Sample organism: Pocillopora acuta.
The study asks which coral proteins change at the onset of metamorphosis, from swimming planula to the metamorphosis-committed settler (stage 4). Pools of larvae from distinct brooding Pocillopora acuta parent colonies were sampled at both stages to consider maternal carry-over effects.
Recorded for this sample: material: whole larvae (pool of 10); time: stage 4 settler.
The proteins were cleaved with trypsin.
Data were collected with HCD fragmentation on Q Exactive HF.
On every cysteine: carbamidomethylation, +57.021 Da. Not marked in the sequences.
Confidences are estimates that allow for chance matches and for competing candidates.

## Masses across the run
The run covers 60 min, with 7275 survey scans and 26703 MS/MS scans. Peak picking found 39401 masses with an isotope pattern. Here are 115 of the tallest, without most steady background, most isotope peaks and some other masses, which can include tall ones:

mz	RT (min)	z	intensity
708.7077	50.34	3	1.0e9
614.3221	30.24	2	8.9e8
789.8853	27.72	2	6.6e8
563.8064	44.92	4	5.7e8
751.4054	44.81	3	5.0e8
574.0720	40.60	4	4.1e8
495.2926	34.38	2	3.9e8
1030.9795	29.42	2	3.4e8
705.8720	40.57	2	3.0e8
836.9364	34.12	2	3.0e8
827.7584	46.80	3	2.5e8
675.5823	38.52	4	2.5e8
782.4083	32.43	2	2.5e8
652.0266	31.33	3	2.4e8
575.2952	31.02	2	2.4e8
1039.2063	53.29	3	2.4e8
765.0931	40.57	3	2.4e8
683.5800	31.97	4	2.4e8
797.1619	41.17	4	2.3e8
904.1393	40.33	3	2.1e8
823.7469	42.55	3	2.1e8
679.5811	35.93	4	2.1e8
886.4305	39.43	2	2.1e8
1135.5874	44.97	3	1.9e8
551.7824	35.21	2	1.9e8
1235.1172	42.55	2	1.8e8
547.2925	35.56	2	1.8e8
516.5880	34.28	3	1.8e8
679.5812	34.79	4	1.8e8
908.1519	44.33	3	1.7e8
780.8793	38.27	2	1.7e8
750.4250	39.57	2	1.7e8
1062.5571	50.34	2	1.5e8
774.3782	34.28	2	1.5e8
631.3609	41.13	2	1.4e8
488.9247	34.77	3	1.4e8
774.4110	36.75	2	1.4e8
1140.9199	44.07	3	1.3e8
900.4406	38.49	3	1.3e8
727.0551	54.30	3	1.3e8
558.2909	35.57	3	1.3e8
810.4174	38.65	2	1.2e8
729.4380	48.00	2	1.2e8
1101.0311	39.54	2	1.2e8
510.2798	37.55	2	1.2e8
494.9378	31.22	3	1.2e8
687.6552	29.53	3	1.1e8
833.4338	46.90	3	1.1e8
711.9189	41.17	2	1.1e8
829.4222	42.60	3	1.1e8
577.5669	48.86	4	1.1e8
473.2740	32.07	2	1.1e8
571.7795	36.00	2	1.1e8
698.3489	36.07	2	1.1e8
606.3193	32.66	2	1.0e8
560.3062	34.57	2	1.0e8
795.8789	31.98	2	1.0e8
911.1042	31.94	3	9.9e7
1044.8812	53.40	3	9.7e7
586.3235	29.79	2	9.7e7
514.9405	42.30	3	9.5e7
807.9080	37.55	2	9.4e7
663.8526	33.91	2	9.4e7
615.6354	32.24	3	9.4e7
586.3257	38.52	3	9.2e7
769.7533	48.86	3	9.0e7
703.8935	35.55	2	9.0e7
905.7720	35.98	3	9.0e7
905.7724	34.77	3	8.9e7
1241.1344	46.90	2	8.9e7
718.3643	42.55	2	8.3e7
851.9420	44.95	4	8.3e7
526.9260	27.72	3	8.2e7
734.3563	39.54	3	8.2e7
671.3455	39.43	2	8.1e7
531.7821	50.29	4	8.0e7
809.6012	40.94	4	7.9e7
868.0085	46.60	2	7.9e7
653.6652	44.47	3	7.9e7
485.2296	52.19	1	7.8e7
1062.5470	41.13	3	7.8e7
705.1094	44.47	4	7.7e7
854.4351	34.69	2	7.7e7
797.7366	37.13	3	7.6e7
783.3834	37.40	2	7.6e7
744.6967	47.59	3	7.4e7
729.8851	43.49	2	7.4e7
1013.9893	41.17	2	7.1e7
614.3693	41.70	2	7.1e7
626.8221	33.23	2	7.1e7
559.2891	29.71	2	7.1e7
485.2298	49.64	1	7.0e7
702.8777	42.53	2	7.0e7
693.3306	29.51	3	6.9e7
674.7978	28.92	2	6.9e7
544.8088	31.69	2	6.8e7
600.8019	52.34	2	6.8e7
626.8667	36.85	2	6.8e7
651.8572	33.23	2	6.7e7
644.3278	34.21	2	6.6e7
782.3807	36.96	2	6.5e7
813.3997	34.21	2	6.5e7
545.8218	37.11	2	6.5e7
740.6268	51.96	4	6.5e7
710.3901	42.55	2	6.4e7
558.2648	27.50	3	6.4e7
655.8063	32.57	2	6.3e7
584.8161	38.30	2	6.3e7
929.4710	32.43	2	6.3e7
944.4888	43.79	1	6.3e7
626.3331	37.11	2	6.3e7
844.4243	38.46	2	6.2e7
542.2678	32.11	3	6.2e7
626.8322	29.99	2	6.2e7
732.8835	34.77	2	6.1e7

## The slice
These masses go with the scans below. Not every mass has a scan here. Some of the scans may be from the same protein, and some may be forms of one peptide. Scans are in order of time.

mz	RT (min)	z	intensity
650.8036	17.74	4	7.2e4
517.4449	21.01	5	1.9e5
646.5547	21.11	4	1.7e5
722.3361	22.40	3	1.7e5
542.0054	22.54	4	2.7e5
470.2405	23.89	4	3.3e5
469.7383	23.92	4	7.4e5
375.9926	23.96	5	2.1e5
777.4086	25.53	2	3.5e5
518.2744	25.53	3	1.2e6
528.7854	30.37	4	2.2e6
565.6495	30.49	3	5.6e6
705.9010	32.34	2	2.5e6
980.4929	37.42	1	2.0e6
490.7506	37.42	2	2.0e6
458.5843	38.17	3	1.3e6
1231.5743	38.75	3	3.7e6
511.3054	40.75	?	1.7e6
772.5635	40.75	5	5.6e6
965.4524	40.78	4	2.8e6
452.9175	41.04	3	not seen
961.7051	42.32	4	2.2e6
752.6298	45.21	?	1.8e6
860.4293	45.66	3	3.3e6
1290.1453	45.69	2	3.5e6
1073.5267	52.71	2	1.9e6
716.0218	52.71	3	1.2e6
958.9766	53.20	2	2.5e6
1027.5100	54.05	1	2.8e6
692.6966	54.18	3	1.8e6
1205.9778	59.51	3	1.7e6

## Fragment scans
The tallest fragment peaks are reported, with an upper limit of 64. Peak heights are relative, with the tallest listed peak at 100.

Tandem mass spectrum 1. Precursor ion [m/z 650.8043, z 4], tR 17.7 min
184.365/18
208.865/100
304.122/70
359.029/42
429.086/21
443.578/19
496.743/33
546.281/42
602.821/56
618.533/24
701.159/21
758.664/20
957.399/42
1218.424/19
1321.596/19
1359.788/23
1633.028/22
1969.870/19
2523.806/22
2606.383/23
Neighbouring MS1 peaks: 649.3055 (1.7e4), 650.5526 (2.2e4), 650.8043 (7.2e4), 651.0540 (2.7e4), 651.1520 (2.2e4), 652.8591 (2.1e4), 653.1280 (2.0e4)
Ion assignments: 957.399 y8 | 1969.870 y18 | 496.743 b9²⁺ | 546.281 b10²⁺ +V | 602.821 b11²⁺ +I
Interpretation: LNQHHPGHAVIFM[Oxidation]GSPSDVDHCK isolated at M+1 60%
Protein: PurE domain-containing protein (pdam_00016120, A0A3M6UB43, Pocillopora damicornis), if the peptide is right

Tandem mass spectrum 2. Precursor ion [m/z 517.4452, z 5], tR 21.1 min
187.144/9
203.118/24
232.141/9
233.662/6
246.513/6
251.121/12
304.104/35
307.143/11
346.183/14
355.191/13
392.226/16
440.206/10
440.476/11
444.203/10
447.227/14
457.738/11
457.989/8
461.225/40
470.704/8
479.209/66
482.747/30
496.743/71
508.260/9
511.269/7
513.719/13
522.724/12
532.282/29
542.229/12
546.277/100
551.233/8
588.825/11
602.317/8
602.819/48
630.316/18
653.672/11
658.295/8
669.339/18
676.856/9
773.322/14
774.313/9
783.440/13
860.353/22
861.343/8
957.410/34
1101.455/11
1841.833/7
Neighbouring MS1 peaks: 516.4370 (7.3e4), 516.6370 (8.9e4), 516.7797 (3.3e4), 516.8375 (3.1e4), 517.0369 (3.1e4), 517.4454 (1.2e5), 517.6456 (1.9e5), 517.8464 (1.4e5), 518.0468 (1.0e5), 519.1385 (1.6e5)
Ion assignments: 307.143 y2 +CK | 444.203 y3 +H | 658.295 y5 +VD | 773.322 y6 +D | 860.353 y7 +S | 957.410 y8 +P | 479.209 y8²⁺ | 522.724 y9²⁺ +S | 1101.455 y10 +G | 551.233 y10²⁺ | 630.316 b5 | 461.225 b8²⁺ +PGH | 496.743 b9²⁺ +A | 546.277 b10²⁺ +V | 602.819 b11²⁺ +I | 513.719 y9-H2O²⁺ | 542.229 y10-H2O²⁺ | 602.317 a5
Interpretation: LNQHHPGHAVIFMGSPSDVDHCK 99%
Protein: PurE domain-containing protein (pdam_00016120, A0A3M6UB43, Pocillopora damicornis)

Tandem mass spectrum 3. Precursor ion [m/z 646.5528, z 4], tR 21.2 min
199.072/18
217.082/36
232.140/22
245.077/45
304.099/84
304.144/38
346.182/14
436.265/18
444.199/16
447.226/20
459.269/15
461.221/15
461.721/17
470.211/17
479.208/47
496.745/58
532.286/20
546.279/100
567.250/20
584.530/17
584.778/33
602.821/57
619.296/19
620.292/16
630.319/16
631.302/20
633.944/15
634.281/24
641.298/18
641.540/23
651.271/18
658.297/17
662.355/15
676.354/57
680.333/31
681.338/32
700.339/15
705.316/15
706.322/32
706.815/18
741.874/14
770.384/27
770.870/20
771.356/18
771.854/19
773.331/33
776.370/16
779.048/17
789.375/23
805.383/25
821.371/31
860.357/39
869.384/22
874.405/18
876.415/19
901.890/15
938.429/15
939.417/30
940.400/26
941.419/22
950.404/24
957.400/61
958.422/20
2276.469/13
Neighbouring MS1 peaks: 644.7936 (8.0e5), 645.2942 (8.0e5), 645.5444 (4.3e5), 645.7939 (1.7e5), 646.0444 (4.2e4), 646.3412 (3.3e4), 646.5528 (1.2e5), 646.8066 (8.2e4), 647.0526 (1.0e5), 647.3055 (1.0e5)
Same neutral mass as scan 2, in a different charge state and at about the same time. The peaks in common include scan 2's b10²⁺, b11²⁺, y3, y5, y6, y7, y8 and y8²⁺.
Ion assignments: 444.199 y3 +HCK | 658.297 y5 +VD | 773.331 y6 +D | 860.357 y7 +S | 957.400 y8 +P | 479.208 y8²⁺ | 630.319 b5 | 461.221 b8²⁺ +PGH | 496.745 b9²⁺ +A | 546.279 b10²⁺ +V | 602.821 b11²⁺ +I | 676.354 b12²⁺ +F | 741.874 b13²⁺ +M | 770.384 b14²⁺ +G | 805.383 b15-NH3²⁺ | 651.271 PSDVDH internal | 461.721 b8²⁺ 13C
Interpretation: LNQHHPGHAVIFMGSPSDVDHCK 99%
Protein: PurE domain-containing protein (pdam_00016120, A0A3M6UB43, Pocillopora damicornis)

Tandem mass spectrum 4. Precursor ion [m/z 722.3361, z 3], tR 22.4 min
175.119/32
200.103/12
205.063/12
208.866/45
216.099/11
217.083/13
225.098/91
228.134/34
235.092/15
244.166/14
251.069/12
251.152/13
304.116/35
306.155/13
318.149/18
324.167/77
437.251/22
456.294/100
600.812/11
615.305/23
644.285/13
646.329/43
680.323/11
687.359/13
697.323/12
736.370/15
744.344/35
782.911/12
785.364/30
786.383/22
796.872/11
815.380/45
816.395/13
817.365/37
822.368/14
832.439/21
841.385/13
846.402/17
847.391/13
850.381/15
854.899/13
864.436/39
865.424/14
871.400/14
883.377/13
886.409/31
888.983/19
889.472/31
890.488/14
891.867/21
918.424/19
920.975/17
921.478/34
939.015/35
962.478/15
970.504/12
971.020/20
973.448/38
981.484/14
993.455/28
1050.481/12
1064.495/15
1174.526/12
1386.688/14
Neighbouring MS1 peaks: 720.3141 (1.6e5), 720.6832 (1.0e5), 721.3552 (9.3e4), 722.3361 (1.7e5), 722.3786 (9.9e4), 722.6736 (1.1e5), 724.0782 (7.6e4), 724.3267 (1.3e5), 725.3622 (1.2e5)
Ion assignments: 175.119 y1 +R | 306.155 y2 +M | 615.305 y5 +TAH | 744.344 y6 +E | 815.380 y7 +A | 886.409 y8 +A | 973.448 y9 +S | 736.370 b6 | 864.436 b7 +Q | 993.455 b8 +E | 1064.495 b9 +A | 846.402 b7-H2O | 847.391 b7-NH3 | 1174.526 b10-H2O | 817.365 b15-H2O²⁺
Interpretation: ELEHQVQEAQSAAETAHMR 99%
Protein: Tropomyosin (PMEA_00009954, A0AAU9Y468, Pocillopora meandrina)

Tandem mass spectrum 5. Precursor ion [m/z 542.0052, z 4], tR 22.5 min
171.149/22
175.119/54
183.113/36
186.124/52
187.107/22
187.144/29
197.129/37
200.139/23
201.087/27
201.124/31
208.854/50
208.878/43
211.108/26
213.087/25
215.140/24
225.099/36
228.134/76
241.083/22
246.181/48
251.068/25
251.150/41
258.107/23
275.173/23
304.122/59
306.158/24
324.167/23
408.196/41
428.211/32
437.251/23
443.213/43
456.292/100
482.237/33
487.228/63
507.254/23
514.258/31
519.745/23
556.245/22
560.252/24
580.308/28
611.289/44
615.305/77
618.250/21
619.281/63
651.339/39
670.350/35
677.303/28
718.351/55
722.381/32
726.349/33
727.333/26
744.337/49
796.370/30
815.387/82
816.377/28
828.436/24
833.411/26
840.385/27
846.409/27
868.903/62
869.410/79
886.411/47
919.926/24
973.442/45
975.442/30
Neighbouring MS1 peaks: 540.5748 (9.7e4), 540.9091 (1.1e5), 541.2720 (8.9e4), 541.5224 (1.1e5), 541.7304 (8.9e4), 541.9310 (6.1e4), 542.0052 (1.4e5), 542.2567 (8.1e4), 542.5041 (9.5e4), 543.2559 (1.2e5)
The same neutral mass as scan 4, at another charge and at about the same time. Recurring here: scan 4's y1, y2, y5, y6, y7, y8 and y9.
Ion assignments: 175.119 y1 +R | 306.158 y2 +M | 443.213 y3 +H | 514.258 y4 +A | 615.305 y5 +T | 744.337 y6 +E | 815.387 y7 +A | 408.196 y7²⁺ | 886.411 y8 +A | 973.442 y9 +S | 487.228 y9²⁺ | 726.349 y6-H2O | 727.333 y6-NH3 | 869.410 y8-NH3 | 619.281 b5-H2O | 718.351 b6-H2O | 846.409 b7-H2O | 975.442 b8-H2O | 215.140 a2 | 428.211 VQEA internal
Interpretation: ELEHQVQEAQSAAETAHMR 99%
Protein: Tropomyosin (PMEA_00009954, A0AAU9Y468, Pocillopora meandrina)

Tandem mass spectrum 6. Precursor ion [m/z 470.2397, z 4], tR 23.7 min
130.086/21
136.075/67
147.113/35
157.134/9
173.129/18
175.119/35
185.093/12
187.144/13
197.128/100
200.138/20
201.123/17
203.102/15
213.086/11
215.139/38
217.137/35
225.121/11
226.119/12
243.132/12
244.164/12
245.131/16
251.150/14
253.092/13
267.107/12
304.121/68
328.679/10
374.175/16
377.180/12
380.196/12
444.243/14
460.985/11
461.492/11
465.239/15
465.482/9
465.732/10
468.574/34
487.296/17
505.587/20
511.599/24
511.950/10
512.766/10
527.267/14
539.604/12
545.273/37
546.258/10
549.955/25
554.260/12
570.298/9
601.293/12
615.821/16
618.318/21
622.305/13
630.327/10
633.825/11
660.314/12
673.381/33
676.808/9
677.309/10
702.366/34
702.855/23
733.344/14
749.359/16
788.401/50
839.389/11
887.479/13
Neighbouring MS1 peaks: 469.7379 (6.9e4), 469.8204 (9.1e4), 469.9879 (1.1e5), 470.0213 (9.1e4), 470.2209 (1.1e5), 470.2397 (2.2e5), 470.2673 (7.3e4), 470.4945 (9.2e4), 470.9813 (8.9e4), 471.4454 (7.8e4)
Ion assignments: 147.113 y1 +K | 244.164 y2 +P | 487.296 y4 +SR | 673.381 y5 +W | 788.401 y6 +D | 887.479 y7 +V | 444.243 y7²⁺ | 512.766 y8²⁺ +H | 633.825 y10²⁺ +EI | 702.366 y11²⁺ +H | 468.574 y11³⁺ | 511.599 y12³⁺ +E | 545.273 y13³⁺ +T | 243.132 b2 +EI | 130.086 y1-NH3 | 328.679 y5-NH3²⁺ | 225.121 b2-H2O | 215.139 a2 | 465.239 precursor-H2O⁴⁺ | 465.482 precursor-NH3⁴⁺ | 527.267 WSRP internal | 465.732 precursor-NH3⁴⁺ 13C
Interpretation: EITEHEIHVDWSRPK isolated at M+2 99%
Protein: HYR domain-containing protein (PMEA_00012090, A0AAU9WT78, Pocillopora meandrina)

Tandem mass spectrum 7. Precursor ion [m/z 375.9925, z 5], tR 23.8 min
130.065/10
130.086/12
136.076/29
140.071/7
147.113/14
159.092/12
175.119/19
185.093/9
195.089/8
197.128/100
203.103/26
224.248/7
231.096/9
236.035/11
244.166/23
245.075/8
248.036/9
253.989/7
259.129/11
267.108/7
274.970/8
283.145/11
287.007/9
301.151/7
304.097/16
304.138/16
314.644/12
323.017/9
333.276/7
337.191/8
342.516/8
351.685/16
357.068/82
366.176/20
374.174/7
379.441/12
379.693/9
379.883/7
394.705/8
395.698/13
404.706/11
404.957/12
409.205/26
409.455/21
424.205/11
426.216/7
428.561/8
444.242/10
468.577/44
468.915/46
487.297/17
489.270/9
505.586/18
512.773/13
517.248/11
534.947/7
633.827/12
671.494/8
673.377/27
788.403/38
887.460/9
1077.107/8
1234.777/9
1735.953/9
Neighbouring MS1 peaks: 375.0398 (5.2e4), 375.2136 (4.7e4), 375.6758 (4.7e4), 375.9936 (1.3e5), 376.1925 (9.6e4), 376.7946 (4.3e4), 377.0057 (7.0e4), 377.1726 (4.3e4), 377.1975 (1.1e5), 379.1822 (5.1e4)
Ion assignments: 147.113 y1 +K | 244.166 y2 +P | 487.297 y4 +SR | 673.377 y5 +W | 337.191 y5²⁺ | 788.403 y6 +D | 394.705 y6²⁺ | 887.460 y7 +V | 444.242 y7²⁺ | 512.773 y8²⁺ +H | 633.827 y10²⁺ +EI | 468.577 y11³⁺ +H | 130.086 y1-NH3 | 517.248 HEIH internal | 159.092 immonium W | 468.915 y11³⁺ 13C
Interpretation: EITEHEIHVDWSRPK 99%
Protein: HYR domain-containing protein (PMEA_00012090, A0AAU9WT78, Pocillopora meandrina)

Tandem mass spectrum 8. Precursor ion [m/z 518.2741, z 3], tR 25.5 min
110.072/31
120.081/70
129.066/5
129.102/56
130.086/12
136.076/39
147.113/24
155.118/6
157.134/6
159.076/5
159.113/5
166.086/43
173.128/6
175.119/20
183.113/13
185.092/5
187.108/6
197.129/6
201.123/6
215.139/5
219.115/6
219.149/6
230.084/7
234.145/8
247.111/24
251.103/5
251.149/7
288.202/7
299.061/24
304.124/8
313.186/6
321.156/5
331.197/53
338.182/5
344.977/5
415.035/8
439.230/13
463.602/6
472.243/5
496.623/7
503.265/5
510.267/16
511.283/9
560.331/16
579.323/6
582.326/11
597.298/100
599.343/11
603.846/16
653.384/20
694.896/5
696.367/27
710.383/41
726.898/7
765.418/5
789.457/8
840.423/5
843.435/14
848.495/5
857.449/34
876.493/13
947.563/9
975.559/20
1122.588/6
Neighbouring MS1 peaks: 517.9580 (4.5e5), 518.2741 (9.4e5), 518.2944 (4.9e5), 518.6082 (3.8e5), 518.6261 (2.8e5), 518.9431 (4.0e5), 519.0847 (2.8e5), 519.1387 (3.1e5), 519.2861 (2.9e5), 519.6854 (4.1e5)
Ion assignments: 175.119 y1 +R | 338.182 y2 +Y | 439.230 y3 +T | 510.267 y4 +A | 597.298 y5 +S | 696.367 y6 +V | 843.435 y7 +F | 511.283 b5 | 582.326 b6 +A | 710.383 b7 +Q | 857.449 b8 +F | 321.156 y2-NH3 | 840.423 b8-NH3 | 159.076 SA internal | 159.113 VS-CO internal | 187.108 VS internal | 120.081 immonium F | 136.076 immonium Y
Interpretation: KPLGDAQFVSATYR 99%
Protein: Arsenite methyltransferase (pdam_00012885, A0A3M6UYP2, Pocillopora damicornis)

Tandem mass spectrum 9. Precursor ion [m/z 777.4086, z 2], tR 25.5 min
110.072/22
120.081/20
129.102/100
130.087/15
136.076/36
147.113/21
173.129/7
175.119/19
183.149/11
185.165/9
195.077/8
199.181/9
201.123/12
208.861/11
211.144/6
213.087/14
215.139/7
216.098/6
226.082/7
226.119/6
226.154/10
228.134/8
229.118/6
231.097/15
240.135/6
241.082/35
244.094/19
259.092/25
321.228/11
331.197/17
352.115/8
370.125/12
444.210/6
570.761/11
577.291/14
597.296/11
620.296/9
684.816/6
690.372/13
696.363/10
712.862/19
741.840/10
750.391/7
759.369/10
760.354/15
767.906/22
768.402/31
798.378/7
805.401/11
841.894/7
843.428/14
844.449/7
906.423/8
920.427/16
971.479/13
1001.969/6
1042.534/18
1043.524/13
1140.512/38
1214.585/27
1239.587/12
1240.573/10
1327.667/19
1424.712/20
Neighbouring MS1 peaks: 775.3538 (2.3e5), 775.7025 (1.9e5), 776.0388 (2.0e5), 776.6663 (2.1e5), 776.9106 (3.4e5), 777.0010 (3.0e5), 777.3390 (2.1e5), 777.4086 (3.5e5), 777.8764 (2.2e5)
Ion assignments: 175.119 y1 +R | 597.296 y5 | 696.363 y6 +V | 843.428 y7 +F | 971.479 y8 +Q | 1042.534 y9 +A | 1214.585 y11 +GD | 1327.667 y12 +L | 1424.712 y13 +P | 712.862 y13²⁺ | 226.154 b2 +KP | 1140.512 y10-NH3 | 570.761 y10-NH3²⁺ | 321.228 b3-H2O | 767.906 precursor-H2O²⁺ | 768.402 precursor-NH3²⁺ | 244.094 GDA internal | 120.081 immonium F | 136.076 immonium Y
Interpretation: KPLGDAQFVSATYR isolated at M+1 99%
Protein: Arsenite methyltransferase (pdam_00012885, A0A3M6UYP2, Pocillopora damicornis)

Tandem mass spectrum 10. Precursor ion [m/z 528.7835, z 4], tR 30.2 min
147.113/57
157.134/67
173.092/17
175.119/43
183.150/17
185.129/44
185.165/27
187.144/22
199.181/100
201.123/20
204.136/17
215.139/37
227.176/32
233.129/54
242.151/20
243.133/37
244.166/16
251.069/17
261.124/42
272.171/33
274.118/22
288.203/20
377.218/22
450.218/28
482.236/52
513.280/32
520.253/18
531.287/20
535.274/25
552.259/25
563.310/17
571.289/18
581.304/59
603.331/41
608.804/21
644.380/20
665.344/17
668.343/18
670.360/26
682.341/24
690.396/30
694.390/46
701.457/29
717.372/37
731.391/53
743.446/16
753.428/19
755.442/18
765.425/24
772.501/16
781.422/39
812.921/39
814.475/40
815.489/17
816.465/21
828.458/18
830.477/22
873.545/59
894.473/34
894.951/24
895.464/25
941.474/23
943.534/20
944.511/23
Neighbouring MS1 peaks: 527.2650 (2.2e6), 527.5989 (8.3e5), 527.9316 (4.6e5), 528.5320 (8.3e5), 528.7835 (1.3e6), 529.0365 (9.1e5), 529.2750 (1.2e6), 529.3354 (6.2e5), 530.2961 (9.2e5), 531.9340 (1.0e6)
Ion assignments: 147.113 y1 +K | 204.136 y2 +G | 552.259 y11²⁺ | 608.804 y12²⁺ +L | 665.344 y13²⁺ +L | 571.289 b5 | 668.343 b6 +P | 781.422 b7 +L | 753.428 a7
Interpretation: GLERDPLLLAGTHIM[Oxidation]EGSGK isolated at M+2 75%
Protein: P-type Cu(+) transporter (pdam_00005527, A0A3M6TAB1, Pocillopora damicornis), if the peptide is right

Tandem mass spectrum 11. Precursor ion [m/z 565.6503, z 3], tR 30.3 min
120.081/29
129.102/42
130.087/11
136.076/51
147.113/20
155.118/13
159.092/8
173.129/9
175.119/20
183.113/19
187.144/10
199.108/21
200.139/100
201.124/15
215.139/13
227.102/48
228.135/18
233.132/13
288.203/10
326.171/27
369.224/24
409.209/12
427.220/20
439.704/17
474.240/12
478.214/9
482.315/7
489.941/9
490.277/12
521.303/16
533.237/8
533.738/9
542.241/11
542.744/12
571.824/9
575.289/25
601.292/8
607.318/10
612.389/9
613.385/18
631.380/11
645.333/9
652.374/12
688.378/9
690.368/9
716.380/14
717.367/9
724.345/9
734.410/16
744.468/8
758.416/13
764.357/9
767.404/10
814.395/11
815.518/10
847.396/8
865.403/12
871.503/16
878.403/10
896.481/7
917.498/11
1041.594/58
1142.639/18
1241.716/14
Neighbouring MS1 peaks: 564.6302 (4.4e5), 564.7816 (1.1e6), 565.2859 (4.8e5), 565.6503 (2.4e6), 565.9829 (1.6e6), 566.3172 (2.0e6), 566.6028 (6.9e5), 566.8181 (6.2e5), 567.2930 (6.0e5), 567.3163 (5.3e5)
Ion assignments: 147.113 y1 +K | 631.380 y5 | 744.468 y6 +L | 1041.594 y9 +PEA | 521.303 y9²⁺ | 1142.639 y10 +T | 571.824 y10²⁺ | 1241.716 y11 +V | 734.410 y13²⁺ +PE | 489.941 y13³⁺ | 228.135 b2 +NL | 129.102 y1-H2O | 130.087 y1-NH3 | 200.139 a2 | 326.171 PEV internal | 427.220 PEVT internal | 490.277 y13³⁺ 13C
Interpretation: NLPEVTPEALEQVKK 99%
Protein: PurE domain-containing protein (pdam_00016120, A0A3M6UB43, Pocillopora damicornis)

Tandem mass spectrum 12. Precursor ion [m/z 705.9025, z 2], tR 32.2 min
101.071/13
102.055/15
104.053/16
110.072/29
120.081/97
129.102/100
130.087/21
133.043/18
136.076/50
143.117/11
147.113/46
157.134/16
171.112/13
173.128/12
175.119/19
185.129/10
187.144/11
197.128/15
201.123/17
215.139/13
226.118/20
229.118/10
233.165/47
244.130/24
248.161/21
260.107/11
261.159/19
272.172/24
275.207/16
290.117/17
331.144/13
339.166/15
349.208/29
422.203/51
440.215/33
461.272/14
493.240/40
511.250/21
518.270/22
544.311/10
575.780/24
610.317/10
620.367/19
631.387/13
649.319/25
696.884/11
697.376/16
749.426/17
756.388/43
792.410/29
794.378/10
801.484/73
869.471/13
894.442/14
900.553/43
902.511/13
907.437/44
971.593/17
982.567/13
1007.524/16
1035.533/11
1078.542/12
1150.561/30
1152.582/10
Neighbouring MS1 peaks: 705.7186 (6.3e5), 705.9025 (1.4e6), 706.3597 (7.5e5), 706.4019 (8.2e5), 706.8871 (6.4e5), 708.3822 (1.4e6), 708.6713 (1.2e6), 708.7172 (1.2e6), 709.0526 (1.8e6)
Ion assignments: 147.113 y1 +K | 275.207 y2 +K | 461.272 y4 +AD | 801.484 y8 | 900.553 y9 +V | 971.593 y10 +A | 339.166 b3 +[Gln->pyro-Glu]-QLN | 440.215 b4 +T | 511.250 b5 +A | 610.317 b6 +V | 129.102 y1-H2O | 130.087 y1-NH3 | 422.203 b4-H2O | 493.240 b5-H2O | 197.128 a2 | 101.071 immonium Q
Interpretation: [Gln->pyro-Glu]-QLNTAVGLAVADKK 99%
Protein: PurE domain-containing protein (pdam_00016120, A0A3M6UB43, Pocillopora damicornis)

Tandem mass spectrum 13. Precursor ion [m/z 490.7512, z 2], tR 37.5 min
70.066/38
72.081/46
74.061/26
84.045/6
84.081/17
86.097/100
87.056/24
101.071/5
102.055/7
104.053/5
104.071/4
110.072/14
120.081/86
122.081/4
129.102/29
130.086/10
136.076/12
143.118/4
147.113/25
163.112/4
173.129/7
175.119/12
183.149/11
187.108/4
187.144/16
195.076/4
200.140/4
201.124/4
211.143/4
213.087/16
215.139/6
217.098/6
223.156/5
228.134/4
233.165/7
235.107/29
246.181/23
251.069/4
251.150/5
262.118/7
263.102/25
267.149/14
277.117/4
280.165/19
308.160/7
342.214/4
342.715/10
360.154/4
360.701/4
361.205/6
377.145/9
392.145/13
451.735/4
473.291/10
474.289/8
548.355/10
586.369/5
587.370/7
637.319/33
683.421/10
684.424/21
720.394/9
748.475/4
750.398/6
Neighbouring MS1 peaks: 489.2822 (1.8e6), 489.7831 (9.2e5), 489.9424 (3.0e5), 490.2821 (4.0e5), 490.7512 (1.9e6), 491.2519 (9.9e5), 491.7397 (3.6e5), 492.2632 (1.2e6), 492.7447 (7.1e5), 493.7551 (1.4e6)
Ion assignments: 147.113 y1 +K | 246.181 y2 +V | 361.205 y3 +D | 637.319 y5 +FE | 750.398 y6 +L | 129.102 y1-H2O | 130.086 y1-NH3 | 213.087 b2-H2O | 102.055 a1 | 187.144 TL-CO internal | 215.139 TL internal | 277.117 FE internal | 392.145 FED internal | 72.081 immonium V | 74.061 immonium T | 84.045 immonium E-H2O | 84.081 immonium K-NH3 | 86.097 immonium L/I | 120.081 immonium F
Interpretation: [Acetyl]-STLFEDVK 99%
Protein: Tropomyosin (PMEA_00009954, A0AAU9Y468, Pocillopora meandrina)

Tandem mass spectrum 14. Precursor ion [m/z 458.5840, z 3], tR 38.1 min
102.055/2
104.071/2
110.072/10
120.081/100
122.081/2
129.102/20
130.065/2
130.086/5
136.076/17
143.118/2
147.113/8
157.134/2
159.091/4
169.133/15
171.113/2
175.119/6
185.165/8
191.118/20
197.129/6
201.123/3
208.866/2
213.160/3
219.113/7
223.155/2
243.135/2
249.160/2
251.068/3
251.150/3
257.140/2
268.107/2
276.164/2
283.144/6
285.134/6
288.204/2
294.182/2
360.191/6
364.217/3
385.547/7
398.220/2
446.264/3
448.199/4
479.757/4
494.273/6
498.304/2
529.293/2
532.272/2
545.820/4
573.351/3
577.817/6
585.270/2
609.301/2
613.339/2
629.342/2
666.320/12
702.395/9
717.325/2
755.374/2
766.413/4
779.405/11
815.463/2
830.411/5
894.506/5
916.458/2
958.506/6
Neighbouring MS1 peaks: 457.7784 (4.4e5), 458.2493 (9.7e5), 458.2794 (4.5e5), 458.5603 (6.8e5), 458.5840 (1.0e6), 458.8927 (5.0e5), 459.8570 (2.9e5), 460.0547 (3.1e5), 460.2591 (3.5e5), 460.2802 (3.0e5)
Ion assignments: 147.113 y1 +K | 294.182 y2 +F | 717.325 y5 +EM[Oxidation]F | 830.411 y6 +L | 958.506 y7 +K | 479.757 y7²⁺ | 529.293 y8²⁺ +V | 577.817 y9²⁺ +P | 385.547 y9³⁺ | 613.339 y10²⁺ +A | 219.113 b2 +FA | 129.102 y1-H2O | 130.086 y1-NH3 | 766.413 y6-CH4SO | 894.506 y7-CH4SO | 545.820 y9-CH4SO²⁺ | 191.118 a2 | 169.133 PV-CO internal | 197.129 PV internal | 243.135 LE internal | 102.055 immonium E | 120.081 immonium F
Interpretation: FAPVKLEM[Oxidation]FFK isolated at M+1 99%
Protein: PurE domain-containing protein (pdam_00016120, A0A3M6UB43, Pocillopora damicornis)

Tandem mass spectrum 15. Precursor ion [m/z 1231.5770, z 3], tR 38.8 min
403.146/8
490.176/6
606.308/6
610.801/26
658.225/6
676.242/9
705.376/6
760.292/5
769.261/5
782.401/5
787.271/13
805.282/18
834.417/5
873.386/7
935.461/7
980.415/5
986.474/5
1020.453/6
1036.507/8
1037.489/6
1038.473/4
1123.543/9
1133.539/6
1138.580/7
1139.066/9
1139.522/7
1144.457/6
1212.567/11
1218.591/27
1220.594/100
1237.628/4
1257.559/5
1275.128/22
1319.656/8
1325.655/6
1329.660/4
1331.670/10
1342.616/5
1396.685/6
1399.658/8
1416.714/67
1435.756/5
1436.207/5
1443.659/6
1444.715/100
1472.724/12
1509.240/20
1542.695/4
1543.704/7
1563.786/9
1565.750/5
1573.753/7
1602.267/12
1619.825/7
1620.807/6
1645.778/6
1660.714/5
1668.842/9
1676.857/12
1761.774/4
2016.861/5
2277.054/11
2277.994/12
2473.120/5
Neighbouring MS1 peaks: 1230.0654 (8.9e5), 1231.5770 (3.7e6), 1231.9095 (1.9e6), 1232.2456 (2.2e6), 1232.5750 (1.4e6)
Ion assignments: 606.308 y5 | 705.376 y6 +V | 834.417 y7 +E | 935.461 y8 +T | 1036.507 y9 +T | 1123.543 y10 +S | 1220.594 y11 +P | 610.801 y11²⁺ | 1319.656 y12 +V | 1416.714 y13 +P | 1563.786 y14 +F | 782.401 y14²⁺ | 1676.857 y15 +L | 1138.580 y21²⁺ | 1218.591 y22²⁺ +C | 1275.128 y23²⁺ +I | 1331.670 y24²⁺ +I | 1444.715 y26²⁺ +PE | 1509.240 y27²⁺ +E | 1573.753 y28²⁺ +E | 1602.267 y29²⁺ +G | 1645.778 y30²⁺ +S | 403.146 b4 | 490.176 b5 +S | 676.242 b7 +GE | 805.282 b8 +E | 1144.457 b11 +PEI | 1257.559 b12 +I | 1660.714 b15 +CSR | 2016.861 b19 | 2473.120 b23 | 1436.207 y26-NH3²⁺ | 658.225 b7-H2O | 787.271 b8-H2O
Interpretation: ATDDSGEEPEIICSRPSGDLFPVPSTTEVVCTAR 99%
Protein: HYR domain-containing protein (PMEA_00012090, A0AAU9WT78, Pocillopora meandrina)

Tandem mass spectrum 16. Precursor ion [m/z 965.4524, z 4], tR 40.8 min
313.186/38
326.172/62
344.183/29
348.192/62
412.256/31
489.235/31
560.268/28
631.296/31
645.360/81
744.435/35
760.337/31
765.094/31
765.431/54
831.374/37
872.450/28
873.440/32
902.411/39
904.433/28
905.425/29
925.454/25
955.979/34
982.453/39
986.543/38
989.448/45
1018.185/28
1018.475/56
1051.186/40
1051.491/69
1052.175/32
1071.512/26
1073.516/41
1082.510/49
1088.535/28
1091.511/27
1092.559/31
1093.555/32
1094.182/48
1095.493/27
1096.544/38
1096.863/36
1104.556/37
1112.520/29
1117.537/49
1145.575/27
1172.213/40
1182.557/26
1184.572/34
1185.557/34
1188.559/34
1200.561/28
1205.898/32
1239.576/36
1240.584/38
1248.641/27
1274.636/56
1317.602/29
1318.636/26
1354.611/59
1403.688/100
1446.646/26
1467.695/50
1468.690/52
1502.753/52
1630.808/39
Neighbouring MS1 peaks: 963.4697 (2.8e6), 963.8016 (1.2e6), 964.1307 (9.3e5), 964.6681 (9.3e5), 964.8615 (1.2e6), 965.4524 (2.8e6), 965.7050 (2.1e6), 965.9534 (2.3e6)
Ion assignments: 631.296 y5 | 760.337 y6 +E | 831.374 y7 +A | 902.411 y8 +A | 989.448 y9 +S | 1188.559 y11 +AQ | 1317.602 y12 +E | 905.425 y16²⁺ | 1094.182 y28³⁺ | 1172.213 y30³⁺ +YA | 1205.898 y31³⁺ +T | 344.183 b3 +ELT | 925.454 y9-CH4SO | 1082.510 y19-NH3²⁺ | 326.172 b3-H2O | 489.235 b4-H2O | 560.268 b5-H2O | 1018.475 b9-H2O
Interpretation: ELTYAEVETDEQLRELEHQVQEAQSAAETAHM[Oxidation]R isolated at M+1 85%
Protein: Tropomyosin (PMEA_00009954, A0AAU9Y468, Pocillopora meandrina)

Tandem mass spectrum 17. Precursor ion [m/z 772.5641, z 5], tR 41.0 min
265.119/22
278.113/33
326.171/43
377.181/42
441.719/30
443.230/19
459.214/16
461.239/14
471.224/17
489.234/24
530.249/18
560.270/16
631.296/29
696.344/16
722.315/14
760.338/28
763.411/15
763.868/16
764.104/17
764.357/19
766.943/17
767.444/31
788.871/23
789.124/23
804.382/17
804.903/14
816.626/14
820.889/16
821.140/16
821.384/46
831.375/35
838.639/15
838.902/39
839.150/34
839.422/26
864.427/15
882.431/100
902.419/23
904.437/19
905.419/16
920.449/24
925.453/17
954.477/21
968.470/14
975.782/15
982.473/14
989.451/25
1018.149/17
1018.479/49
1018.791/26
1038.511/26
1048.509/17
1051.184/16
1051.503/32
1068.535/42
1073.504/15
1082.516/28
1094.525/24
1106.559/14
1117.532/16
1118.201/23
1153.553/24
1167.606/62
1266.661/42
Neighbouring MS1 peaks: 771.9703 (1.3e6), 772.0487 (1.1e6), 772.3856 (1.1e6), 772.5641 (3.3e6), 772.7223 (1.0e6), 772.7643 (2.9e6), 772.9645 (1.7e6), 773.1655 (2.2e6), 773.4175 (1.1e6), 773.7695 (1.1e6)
Ion assignments: 459.214 y3 +HM[Oxidation]R | 530.249 y4 +A | 631.296 y5 +T | 760.338 y6 +E | 831.375 y7 +A | 902.419 y8 +A | 989.451 y9 +S | 905.419 y16²⁺ | 1018.149 y26³⁺ | 696.344 y6-CH4SO | 925.453 y9-CH4SO | 763.868 y14-H2O²⁺ | 764.357 y14-NH3²⁺ | 326.171 b3-H2O | 489.234 b4-H2O | 560.270 b5-H2O | 1018.479 b9-H2O
Interpretation: ELTYAEVETDEQLRELEHQVQEAQSAAETAHM[Oxidation]R isolated at M+1 85%
Protein: Tropomyosin (PMEA_00009954, A0AAU9Y468, Pocillopora meandrina)

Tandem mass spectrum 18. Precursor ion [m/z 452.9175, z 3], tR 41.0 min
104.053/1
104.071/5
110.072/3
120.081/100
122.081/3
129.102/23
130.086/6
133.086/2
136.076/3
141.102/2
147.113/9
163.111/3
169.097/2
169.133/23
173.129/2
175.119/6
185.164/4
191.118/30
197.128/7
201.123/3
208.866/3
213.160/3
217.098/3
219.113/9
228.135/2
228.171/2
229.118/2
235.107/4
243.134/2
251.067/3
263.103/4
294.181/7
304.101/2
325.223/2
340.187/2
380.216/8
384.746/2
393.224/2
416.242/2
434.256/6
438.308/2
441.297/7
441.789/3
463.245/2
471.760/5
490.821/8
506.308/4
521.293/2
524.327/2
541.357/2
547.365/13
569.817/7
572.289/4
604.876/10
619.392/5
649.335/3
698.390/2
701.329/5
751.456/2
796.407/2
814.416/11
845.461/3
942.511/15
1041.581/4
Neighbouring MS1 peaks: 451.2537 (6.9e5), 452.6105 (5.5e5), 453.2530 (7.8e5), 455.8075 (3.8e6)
Ion assignments: 147.113 y1 +K | 294.181 y2 +F | 572.289 y4 +MF | 701.329 y5 +E | 814.416 y6 +L | 942.511 y7 +K | 471.760 y7²⁺ | 1041.581 y8 +V | 521.293 y8²⁺ | 569.817 y9²⁺ +P | 380.216 y9³⁺ | 219.113 b2 +FA | 129.102 y1-H2O | 130.086 y1-NH3 | 796.407 y6-H2O | 463.245 y7-NH3²⁺ | 191.118 a2 | 141.102 AP-CO internal | 169.097 AP internal | 169.133 PV-CO internal | 197.128 PV internal | 228.171 VK internal | 243.134 LE internal | 325.223 PVK internal | 438.308 PVKL internal | 698.390 PVKLEM internal | 104.053 immonium M | 120.081 immonium F
Interpretation: FAPVKLEMFFK 99%
Protein: PurE domain-containing protein (pdam_00016120, A0A3M6UB43, Pocillopora damicornis)

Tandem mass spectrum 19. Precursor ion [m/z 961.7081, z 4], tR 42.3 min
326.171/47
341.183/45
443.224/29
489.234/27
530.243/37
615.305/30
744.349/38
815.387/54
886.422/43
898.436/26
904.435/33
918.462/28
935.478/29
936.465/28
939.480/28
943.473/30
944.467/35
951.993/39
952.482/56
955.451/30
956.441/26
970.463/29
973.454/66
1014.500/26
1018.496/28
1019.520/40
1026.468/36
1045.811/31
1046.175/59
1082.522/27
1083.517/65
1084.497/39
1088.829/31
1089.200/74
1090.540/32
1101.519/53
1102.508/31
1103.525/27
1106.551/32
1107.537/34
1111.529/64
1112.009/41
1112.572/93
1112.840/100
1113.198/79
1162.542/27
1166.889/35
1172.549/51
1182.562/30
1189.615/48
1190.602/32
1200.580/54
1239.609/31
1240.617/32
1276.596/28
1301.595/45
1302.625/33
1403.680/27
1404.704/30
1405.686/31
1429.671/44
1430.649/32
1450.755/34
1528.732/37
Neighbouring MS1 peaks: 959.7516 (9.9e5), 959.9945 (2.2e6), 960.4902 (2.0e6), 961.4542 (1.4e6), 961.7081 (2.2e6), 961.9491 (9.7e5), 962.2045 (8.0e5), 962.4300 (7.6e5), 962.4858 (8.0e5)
Ion assignments: 443.224 y3 +HMR | 615.305 y5 +TA | 744.349 y6 +E | 815.387 y7 +A | 886.422 y8 +A | 973.454 y9 +S | 1101.519 y10 +Q | 1172.549 y11 +A | 1301.595 y12 +E | 1429.671 y13 +Q | 1528.732 y14 +V | 1018.496 y18²⁺ | 1403.680 y24²⁺ | 1045.811 y27³⁺ +VET | 1088.829 y28³⁺ +E | 1166.889 y30³⁺ +YA | 1200.580 y31³⁺ +T | 955.451 y9-H2O | 956.441 y9-NH3 | 1083.517 y10-H2O | 1084.497 y10-NH3 | 326.171 b3-H2O | 489.234 b4-H2O
Interpretation: ELTYAEVETDEQLRELEHQVQEAQSAAETAHMR isolated at M+2 98%
Protein: Tropomyosin (PMEA_00009954, A0AAU9Y468, Pocillopora meandrina)

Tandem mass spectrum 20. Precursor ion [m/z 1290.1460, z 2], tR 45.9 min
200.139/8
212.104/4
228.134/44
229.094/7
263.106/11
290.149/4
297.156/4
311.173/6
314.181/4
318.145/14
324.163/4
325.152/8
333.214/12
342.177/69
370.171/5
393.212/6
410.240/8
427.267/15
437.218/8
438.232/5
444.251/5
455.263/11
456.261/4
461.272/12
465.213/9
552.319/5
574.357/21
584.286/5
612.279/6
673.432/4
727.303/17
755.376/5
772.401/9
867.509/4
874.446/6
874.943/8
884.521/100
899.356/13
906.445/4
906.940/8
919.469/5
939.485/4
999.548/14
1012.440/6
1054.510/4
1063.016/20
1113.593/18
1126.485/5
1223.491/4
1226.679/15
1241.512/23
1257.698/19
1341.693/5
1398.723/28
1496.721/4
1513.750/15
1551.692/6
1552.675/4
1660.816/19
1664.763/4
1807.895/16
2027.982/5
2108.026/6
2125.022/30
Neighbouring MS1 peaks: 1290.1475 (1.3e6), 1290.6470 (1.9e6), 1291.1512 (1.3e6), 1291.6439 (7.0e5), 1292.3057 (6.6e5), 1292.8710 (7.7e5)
Ion assignments: 333.214 y3 +SVK | 461.272 y4 +Q | 574.357 y5 +L | 673.432 y6 +V | 884.521 y8 +PN | 999.548 y9 +D | 1113.593 y10 +N | 1226.679 y11 +I | 1341.693 y12 +D | 1398.723 y13 +G | 1513.750 y14 +D | 1660.816 y15 +F | 1807.895 y16 +F | 2027.982 y18 +GY | 2125.022 y19 +P | 1063.016 y19²⁺ | 228.134 b2 +LN | 342.177 b3 +N | 455.263 b4 +L | 552.319 b5 +P | 772.401 b7 +GY | 919.469 b8 +F | 444.251 y4-NH3 | 1496.721 y14-NH3 | 1054.510 y19-NH3²⁺ | 324.163 b3-H2O | 325.152 b3-NH3 | 438.232 b4-NH3 | 755.376 b7-NH3 | 200.139 a2 | 314.181 a3 | 427.267 a4 | 212.104 PN internal | 229.094 NN internal | 311.173 PNV internal | 318.145 PGY internal | 465.213 PGYF internal | 612.279 PGYFF internal
Interpretation: LNNLPGYFFDGDINDPNVLQSVK 99%
Protein: HYR domain-containing protein (PMEA_00012090, A0AAU9WT78, Pocillopora meandrina)

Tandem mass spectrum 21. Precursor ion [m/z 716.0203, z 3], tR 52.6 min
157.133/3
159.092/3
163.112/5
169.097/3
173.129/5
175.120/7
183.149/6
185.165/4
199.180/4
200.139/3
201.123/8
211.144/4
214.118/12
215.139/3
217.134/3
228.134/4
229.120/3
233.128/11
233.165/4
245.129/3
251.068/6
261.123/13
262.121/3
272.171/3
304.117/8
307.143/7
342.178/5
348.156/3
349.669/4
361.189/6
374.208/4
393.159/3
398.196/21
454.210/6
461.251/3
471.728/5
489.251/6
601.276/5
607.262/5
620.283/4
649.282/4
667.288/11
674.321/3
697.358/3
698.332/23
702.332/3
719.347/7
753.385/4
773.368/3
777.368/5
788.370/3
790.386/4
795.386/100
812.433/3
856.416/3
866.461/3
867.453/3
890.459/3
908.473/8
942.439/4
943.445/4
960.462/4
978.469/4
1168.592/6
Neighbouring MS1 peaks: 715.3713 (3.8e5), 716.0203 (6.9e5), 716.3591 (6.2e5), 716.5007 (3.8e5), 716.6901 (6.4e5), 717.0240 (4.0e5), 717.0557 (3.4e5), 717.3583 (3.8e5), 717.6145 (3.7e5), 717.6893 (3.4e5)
Ion assignments: 307.143 y2 +CK | 454.210 y3 +F | 601.276 y4 +F | 698.332 y5 +P | 349.669 y5²⁺ | 795.386 y6 +P | 398.196 y6²⁺ | 908.473 y7 +I | 1168.592 y9 +PY | 214.118 b2 +VN | 361.189 b3 +F | 978.469 b9 | 697.358 y12-H2O²⁺ | 788.370 b7-H2O | 960.462 b9-H2O | 169.097 AP internal | 183.149 IP-CO internal | 200.139 NL-CO internal | 211.144 IP internal | 217.134 PF-CO internal | 228.134 NL internal | 233.128 PY-CO internal | 245.129 PF internal | 261.123 PY internal | 342.178 PPF internal | 374.208 PYI internal | 489.251 PPFF internal | 649.282 PPFFC internal
Interpretation: VNFM[Oxidation]NLATAPYIPPFFCK 99%
Protein: HYR domain-containing protein (PMEA_00012090, A0AAU9WT78, Pocillopora meandrina)

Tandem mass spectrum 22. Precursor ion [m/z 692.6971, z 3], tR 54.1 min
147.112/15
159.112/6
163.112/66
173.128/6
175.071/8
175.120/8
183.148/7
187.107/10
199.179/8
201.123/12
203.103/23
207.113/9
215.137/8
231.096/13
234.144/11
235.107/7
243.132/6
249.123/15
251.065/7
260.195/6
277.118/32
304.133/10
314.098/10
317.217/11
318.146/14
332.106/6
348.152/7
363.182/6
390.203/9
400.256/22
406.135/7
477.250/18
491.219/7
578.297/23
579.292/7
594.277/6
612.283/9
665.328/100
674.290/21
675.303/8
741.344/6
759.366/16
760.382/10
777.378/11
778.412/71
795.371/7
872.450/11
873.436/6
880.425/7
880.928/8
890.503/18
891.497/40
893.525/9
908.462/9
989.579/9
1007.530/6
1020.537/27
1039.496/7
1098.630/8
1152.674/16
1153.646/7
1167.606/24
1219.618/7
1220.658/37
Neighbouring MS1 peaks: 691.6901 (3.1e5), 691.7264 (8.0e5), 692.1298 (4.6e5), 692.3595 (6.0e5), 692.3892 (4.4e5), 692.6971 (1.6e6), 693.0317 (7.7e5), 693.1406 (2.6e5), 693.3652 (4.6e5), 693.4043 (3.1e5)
Ion assignments: 147.112 y1 +K | 260.195 y2 +I | 317.217 y3 +G | 159.112 y3²⁺ | 477.250 y4 +C | 578.297 y5 +T | 665.328 y6 +S | 778.412 y7 +L | 891.497 y8 +L | 1020.537 y9 +E | 1167.606 y10 +F | 235.107 b2 +FS | 908.462 b9 | 318.146 b3-H2O | 777.378 b8-H2O | 207.113 a2 | 173.128 TV-CO internal | 201.123 TV internal | 203.103 TT internal | 215.137 EL-CO internal | 243.132 EL internal | 249.123 FE-CO internal | 277.118 FE internal | 390.203 IFE internal
Interpretation: FSTVTTSAIFELLSTCGIK isolated at M+1 99%
Protein: PurE domain-containing protein (pdam_00016120, A0A3M6UB43, Pocillopora damicornis)

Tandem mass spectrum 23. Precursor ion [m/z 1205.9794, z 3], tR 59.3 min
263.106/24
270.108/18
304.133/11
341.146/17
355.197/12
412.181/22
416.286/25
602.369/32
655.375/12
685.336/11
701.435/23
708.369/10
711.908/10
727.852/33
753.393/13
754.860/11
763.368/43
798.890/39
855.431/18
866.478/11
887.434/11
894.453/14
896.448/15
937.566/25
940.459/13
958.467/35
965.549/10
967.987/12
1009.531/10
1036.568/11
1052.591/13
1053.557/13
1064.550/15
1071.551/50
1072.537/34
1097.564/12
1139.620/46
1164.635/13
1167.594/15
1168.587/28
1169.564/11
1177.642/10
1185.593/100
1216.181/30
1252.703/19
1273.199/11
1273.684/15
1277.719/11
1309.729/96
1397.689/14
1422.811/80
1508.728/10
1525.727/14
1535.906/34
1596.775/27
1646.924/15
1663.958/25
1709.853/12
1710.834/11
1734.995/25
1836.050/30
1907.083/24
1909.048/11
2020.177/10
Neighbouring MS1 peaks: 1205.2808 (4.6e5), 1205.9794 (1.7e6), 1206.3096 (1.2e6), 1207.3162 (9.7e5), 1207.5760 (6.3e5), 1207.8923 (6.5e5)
Ion assignments: 416.286 y4 | 602.369 y5 +W | 701.435 y6 +V | 937.566 y8 +HV | 1052.591 y9 +D | 1139.620 y10 +S | 1252.703 y11 +L | 1309.729 y12 +G | 655.375 y12²⁺ | 1422.811 y13 +L | 711.908 y13²⁺ | 1535.906 y14 +I | 1663.958 y15 +Q | 1734.995 y16 +A | 1836.050 y17 +T | 1907.083 y18 +A | 2020.177 y19 +L | 1216.181 y24²⁺ | 1273.199 y25²⁺ +N | 355.197 b4 | 685.336 b7 +LGC | 887.434 b9 +TT | 958.467 b10 +A | 1071.551 b11 +L | 1185.593 b12 +N | 1397.689 b14 +PD | 1525.727 b16 +GA | 1596.775 b17 +A | 1709.853 b18 +L | 1646.924 y15-NH3 | 940.459 b10-H2O | 1053.557 b11-H2O | 1167.594 b12-H2O | 1168.587 b12-NH3 | 1508.728 b16-NH3 | 270.108 PDG internal | 341.146 PDGA internal | 412.181 PDGAA internal
Interpretation: LPSGLGCTTALNPDGAALATAQILGLSDHVVWGIVK 95%
Protein: PurE domain-containing protein (pdam_00016120, A0A3M6UB43, Pocillopora damicornis)

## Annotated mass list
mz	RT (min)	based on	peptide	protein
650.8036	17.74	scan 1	LNQHHPGHAVIFM[Oxidation]GSPSDVDHCK isolated at M+1 (uncertain)	PurE domain-containing protein (A0A3M6UB43), if the peptide is right
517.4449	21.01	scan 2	LNQHHPGHAVIFMGSPSDVDHCK	PurE domain-containing protein (A0A3M6UB43)
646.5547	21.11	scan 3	LNQHHPGHAVIFMGSPSDVDHCK	PurE domain-containing protein (A0A3M6UB43)
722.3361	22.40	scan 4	ELEHQVQEAQSAAETAHMR	Tropomyosin (A0AAU9Y468)
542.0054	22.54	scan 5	ELEHQVQEAQSAAETAHMR	Tropomyosin (A0AAU9Y468)
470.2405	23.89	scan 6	EITEHEIHVDWSRPK isolated at M+2	HYR domain-containing protein (A0AAU9WT78)
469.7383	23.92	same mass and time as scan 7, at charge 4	EITEHEIHVDWSRPK	HYR domain-containing protein (A0AAU9WT78)
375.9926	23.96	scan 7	EITEHEIHVDWSRPK	HYR domain-containing protein (A0AAU9WT78)
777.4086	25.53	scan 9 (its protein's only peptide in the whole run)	KPLGDAQFVSATYR isolated at M+1	Arsenite methyltransferase (A0A3M6UYP2) (rests on one peptide)
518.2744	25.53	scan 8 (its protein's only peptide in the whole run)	KPLGDAQFVSATYR	Arsenite methyltransferase (A0A3M6UYP2) (rests on one peptide)
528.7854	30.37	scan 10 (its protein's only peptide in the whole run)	GLERDPLLLAGTHIM[Oxidation]EGSGK isolated at M+2 (uncertain)	P-type Cu(+) transporter (A0A3M6TAB1), if the peptide is right (rests on one peptide)
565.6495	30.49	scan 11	NLPEVTPEALEQVKK	PurE domain-containing protein (A0A3M6UB43)
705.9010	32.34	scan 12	[Gln->pyro-Glu]-QLNTAVGLAVADKK	PurE domain-containing protein (A0A3M6UB43)
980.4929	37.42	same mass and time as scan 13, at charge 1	[Acetyl]-STLFEDVK	Tropomyosin (A0AAU9Y468)
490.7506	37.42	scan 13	[Acetyl]-STLFEDVK	Tropomyosin (A0AAU9Y468)
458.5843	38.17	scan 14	FAPVKLEM[Oxidation]FFK isolated at M+1	PurE domain-containing protein (A0A3M6UB43)
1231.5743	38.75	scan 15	ATDDSGEEPEIICSRPSGDLFPVPSTTEVVCTAR	HYR domain-containing protein (A0AAU9WT78)
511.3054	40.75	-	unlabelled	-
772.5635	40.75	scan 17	ELTYAEVETDEQLRELEHQVQEAQSAAETAHM[Oxidation]R isolated at M+1	Tropomyosin (A0AAU9Y468)
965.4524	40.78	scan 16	ELTYAEVETDEQLRELEHQVQEAQSAAETAHM[Oxidation]R isolated at M+1	Tropomyosin (A0AAU9Y468)
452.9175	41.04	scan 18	FAPVKLEMFFK	PurE domain-containing protein (A0A3M6UB43)
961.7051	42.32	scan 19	ELTYAEVETDEQLRELEHQVQEAQSAAETAHMR isolated at M+2	Tropomyosin (A0AAU9Y468)
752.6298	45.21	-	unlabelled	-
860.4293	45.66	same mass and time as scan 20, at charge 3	LNNLPGYFFDGDINDPNVLQSVK	HYR domain-containing protein (A0AAU9WT78)
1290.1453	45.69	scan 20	LNNLPGYFFDGDINDPNVLQSVK	HYR domain-containing protein (A0AAU9WT78)
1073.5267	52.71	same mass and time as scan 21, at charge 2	VNFM[Oxidation]NLATAPYIPPFFCK	HYR domain-containing protein (A0AAU9WT78)
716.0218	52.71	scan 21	VNFM[Oxidation]NLATAPYIPPFFCK	HYR domain-containing protein (A0AAU9WT78)
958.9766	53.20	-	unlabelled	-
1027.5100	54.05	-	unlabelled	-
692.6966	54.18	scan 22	FSTVTTSAIFELLSTCGIK isolated at M+1	PurE domain-containing protein (A0A3M6UB43)
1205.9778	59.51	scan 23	LPSGLGCTTALNPDGAALATAQILGLSDHVVWGIVK	PurE domain-containing protein (A0A3M6UB43)

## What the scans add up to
- Scans 2, 3, 11, 12, 14, 18, 22 and 23: 6 peptides of PurE domain-containing protein (pdam_00016120, A0A3M6UB43, Pocillopora damicornis). These scans cover residues 61-79, 126-136, 238-252, 264-286, 372-407 and 410-423 of its 426 residues. Scan 1 may belong here too.
- Scans 4, 5, 13, 16, 17 and 19: 3 peptides of Tropomyosin (PMEA_00009954, A0AAU9Y468, Pocillopora meandrina). These scans cover residues 2-9 and 91-123 of its 243 residues.
- Scans 6, 7, 15, 20 and 21: 4 peptides of HYR domain-containing protein (PMEA_00012090, A0AAU9WT78, Pocillopora meandrina). These scans cover residues 38-86, 180-202 and 419-436 of its 452 residues.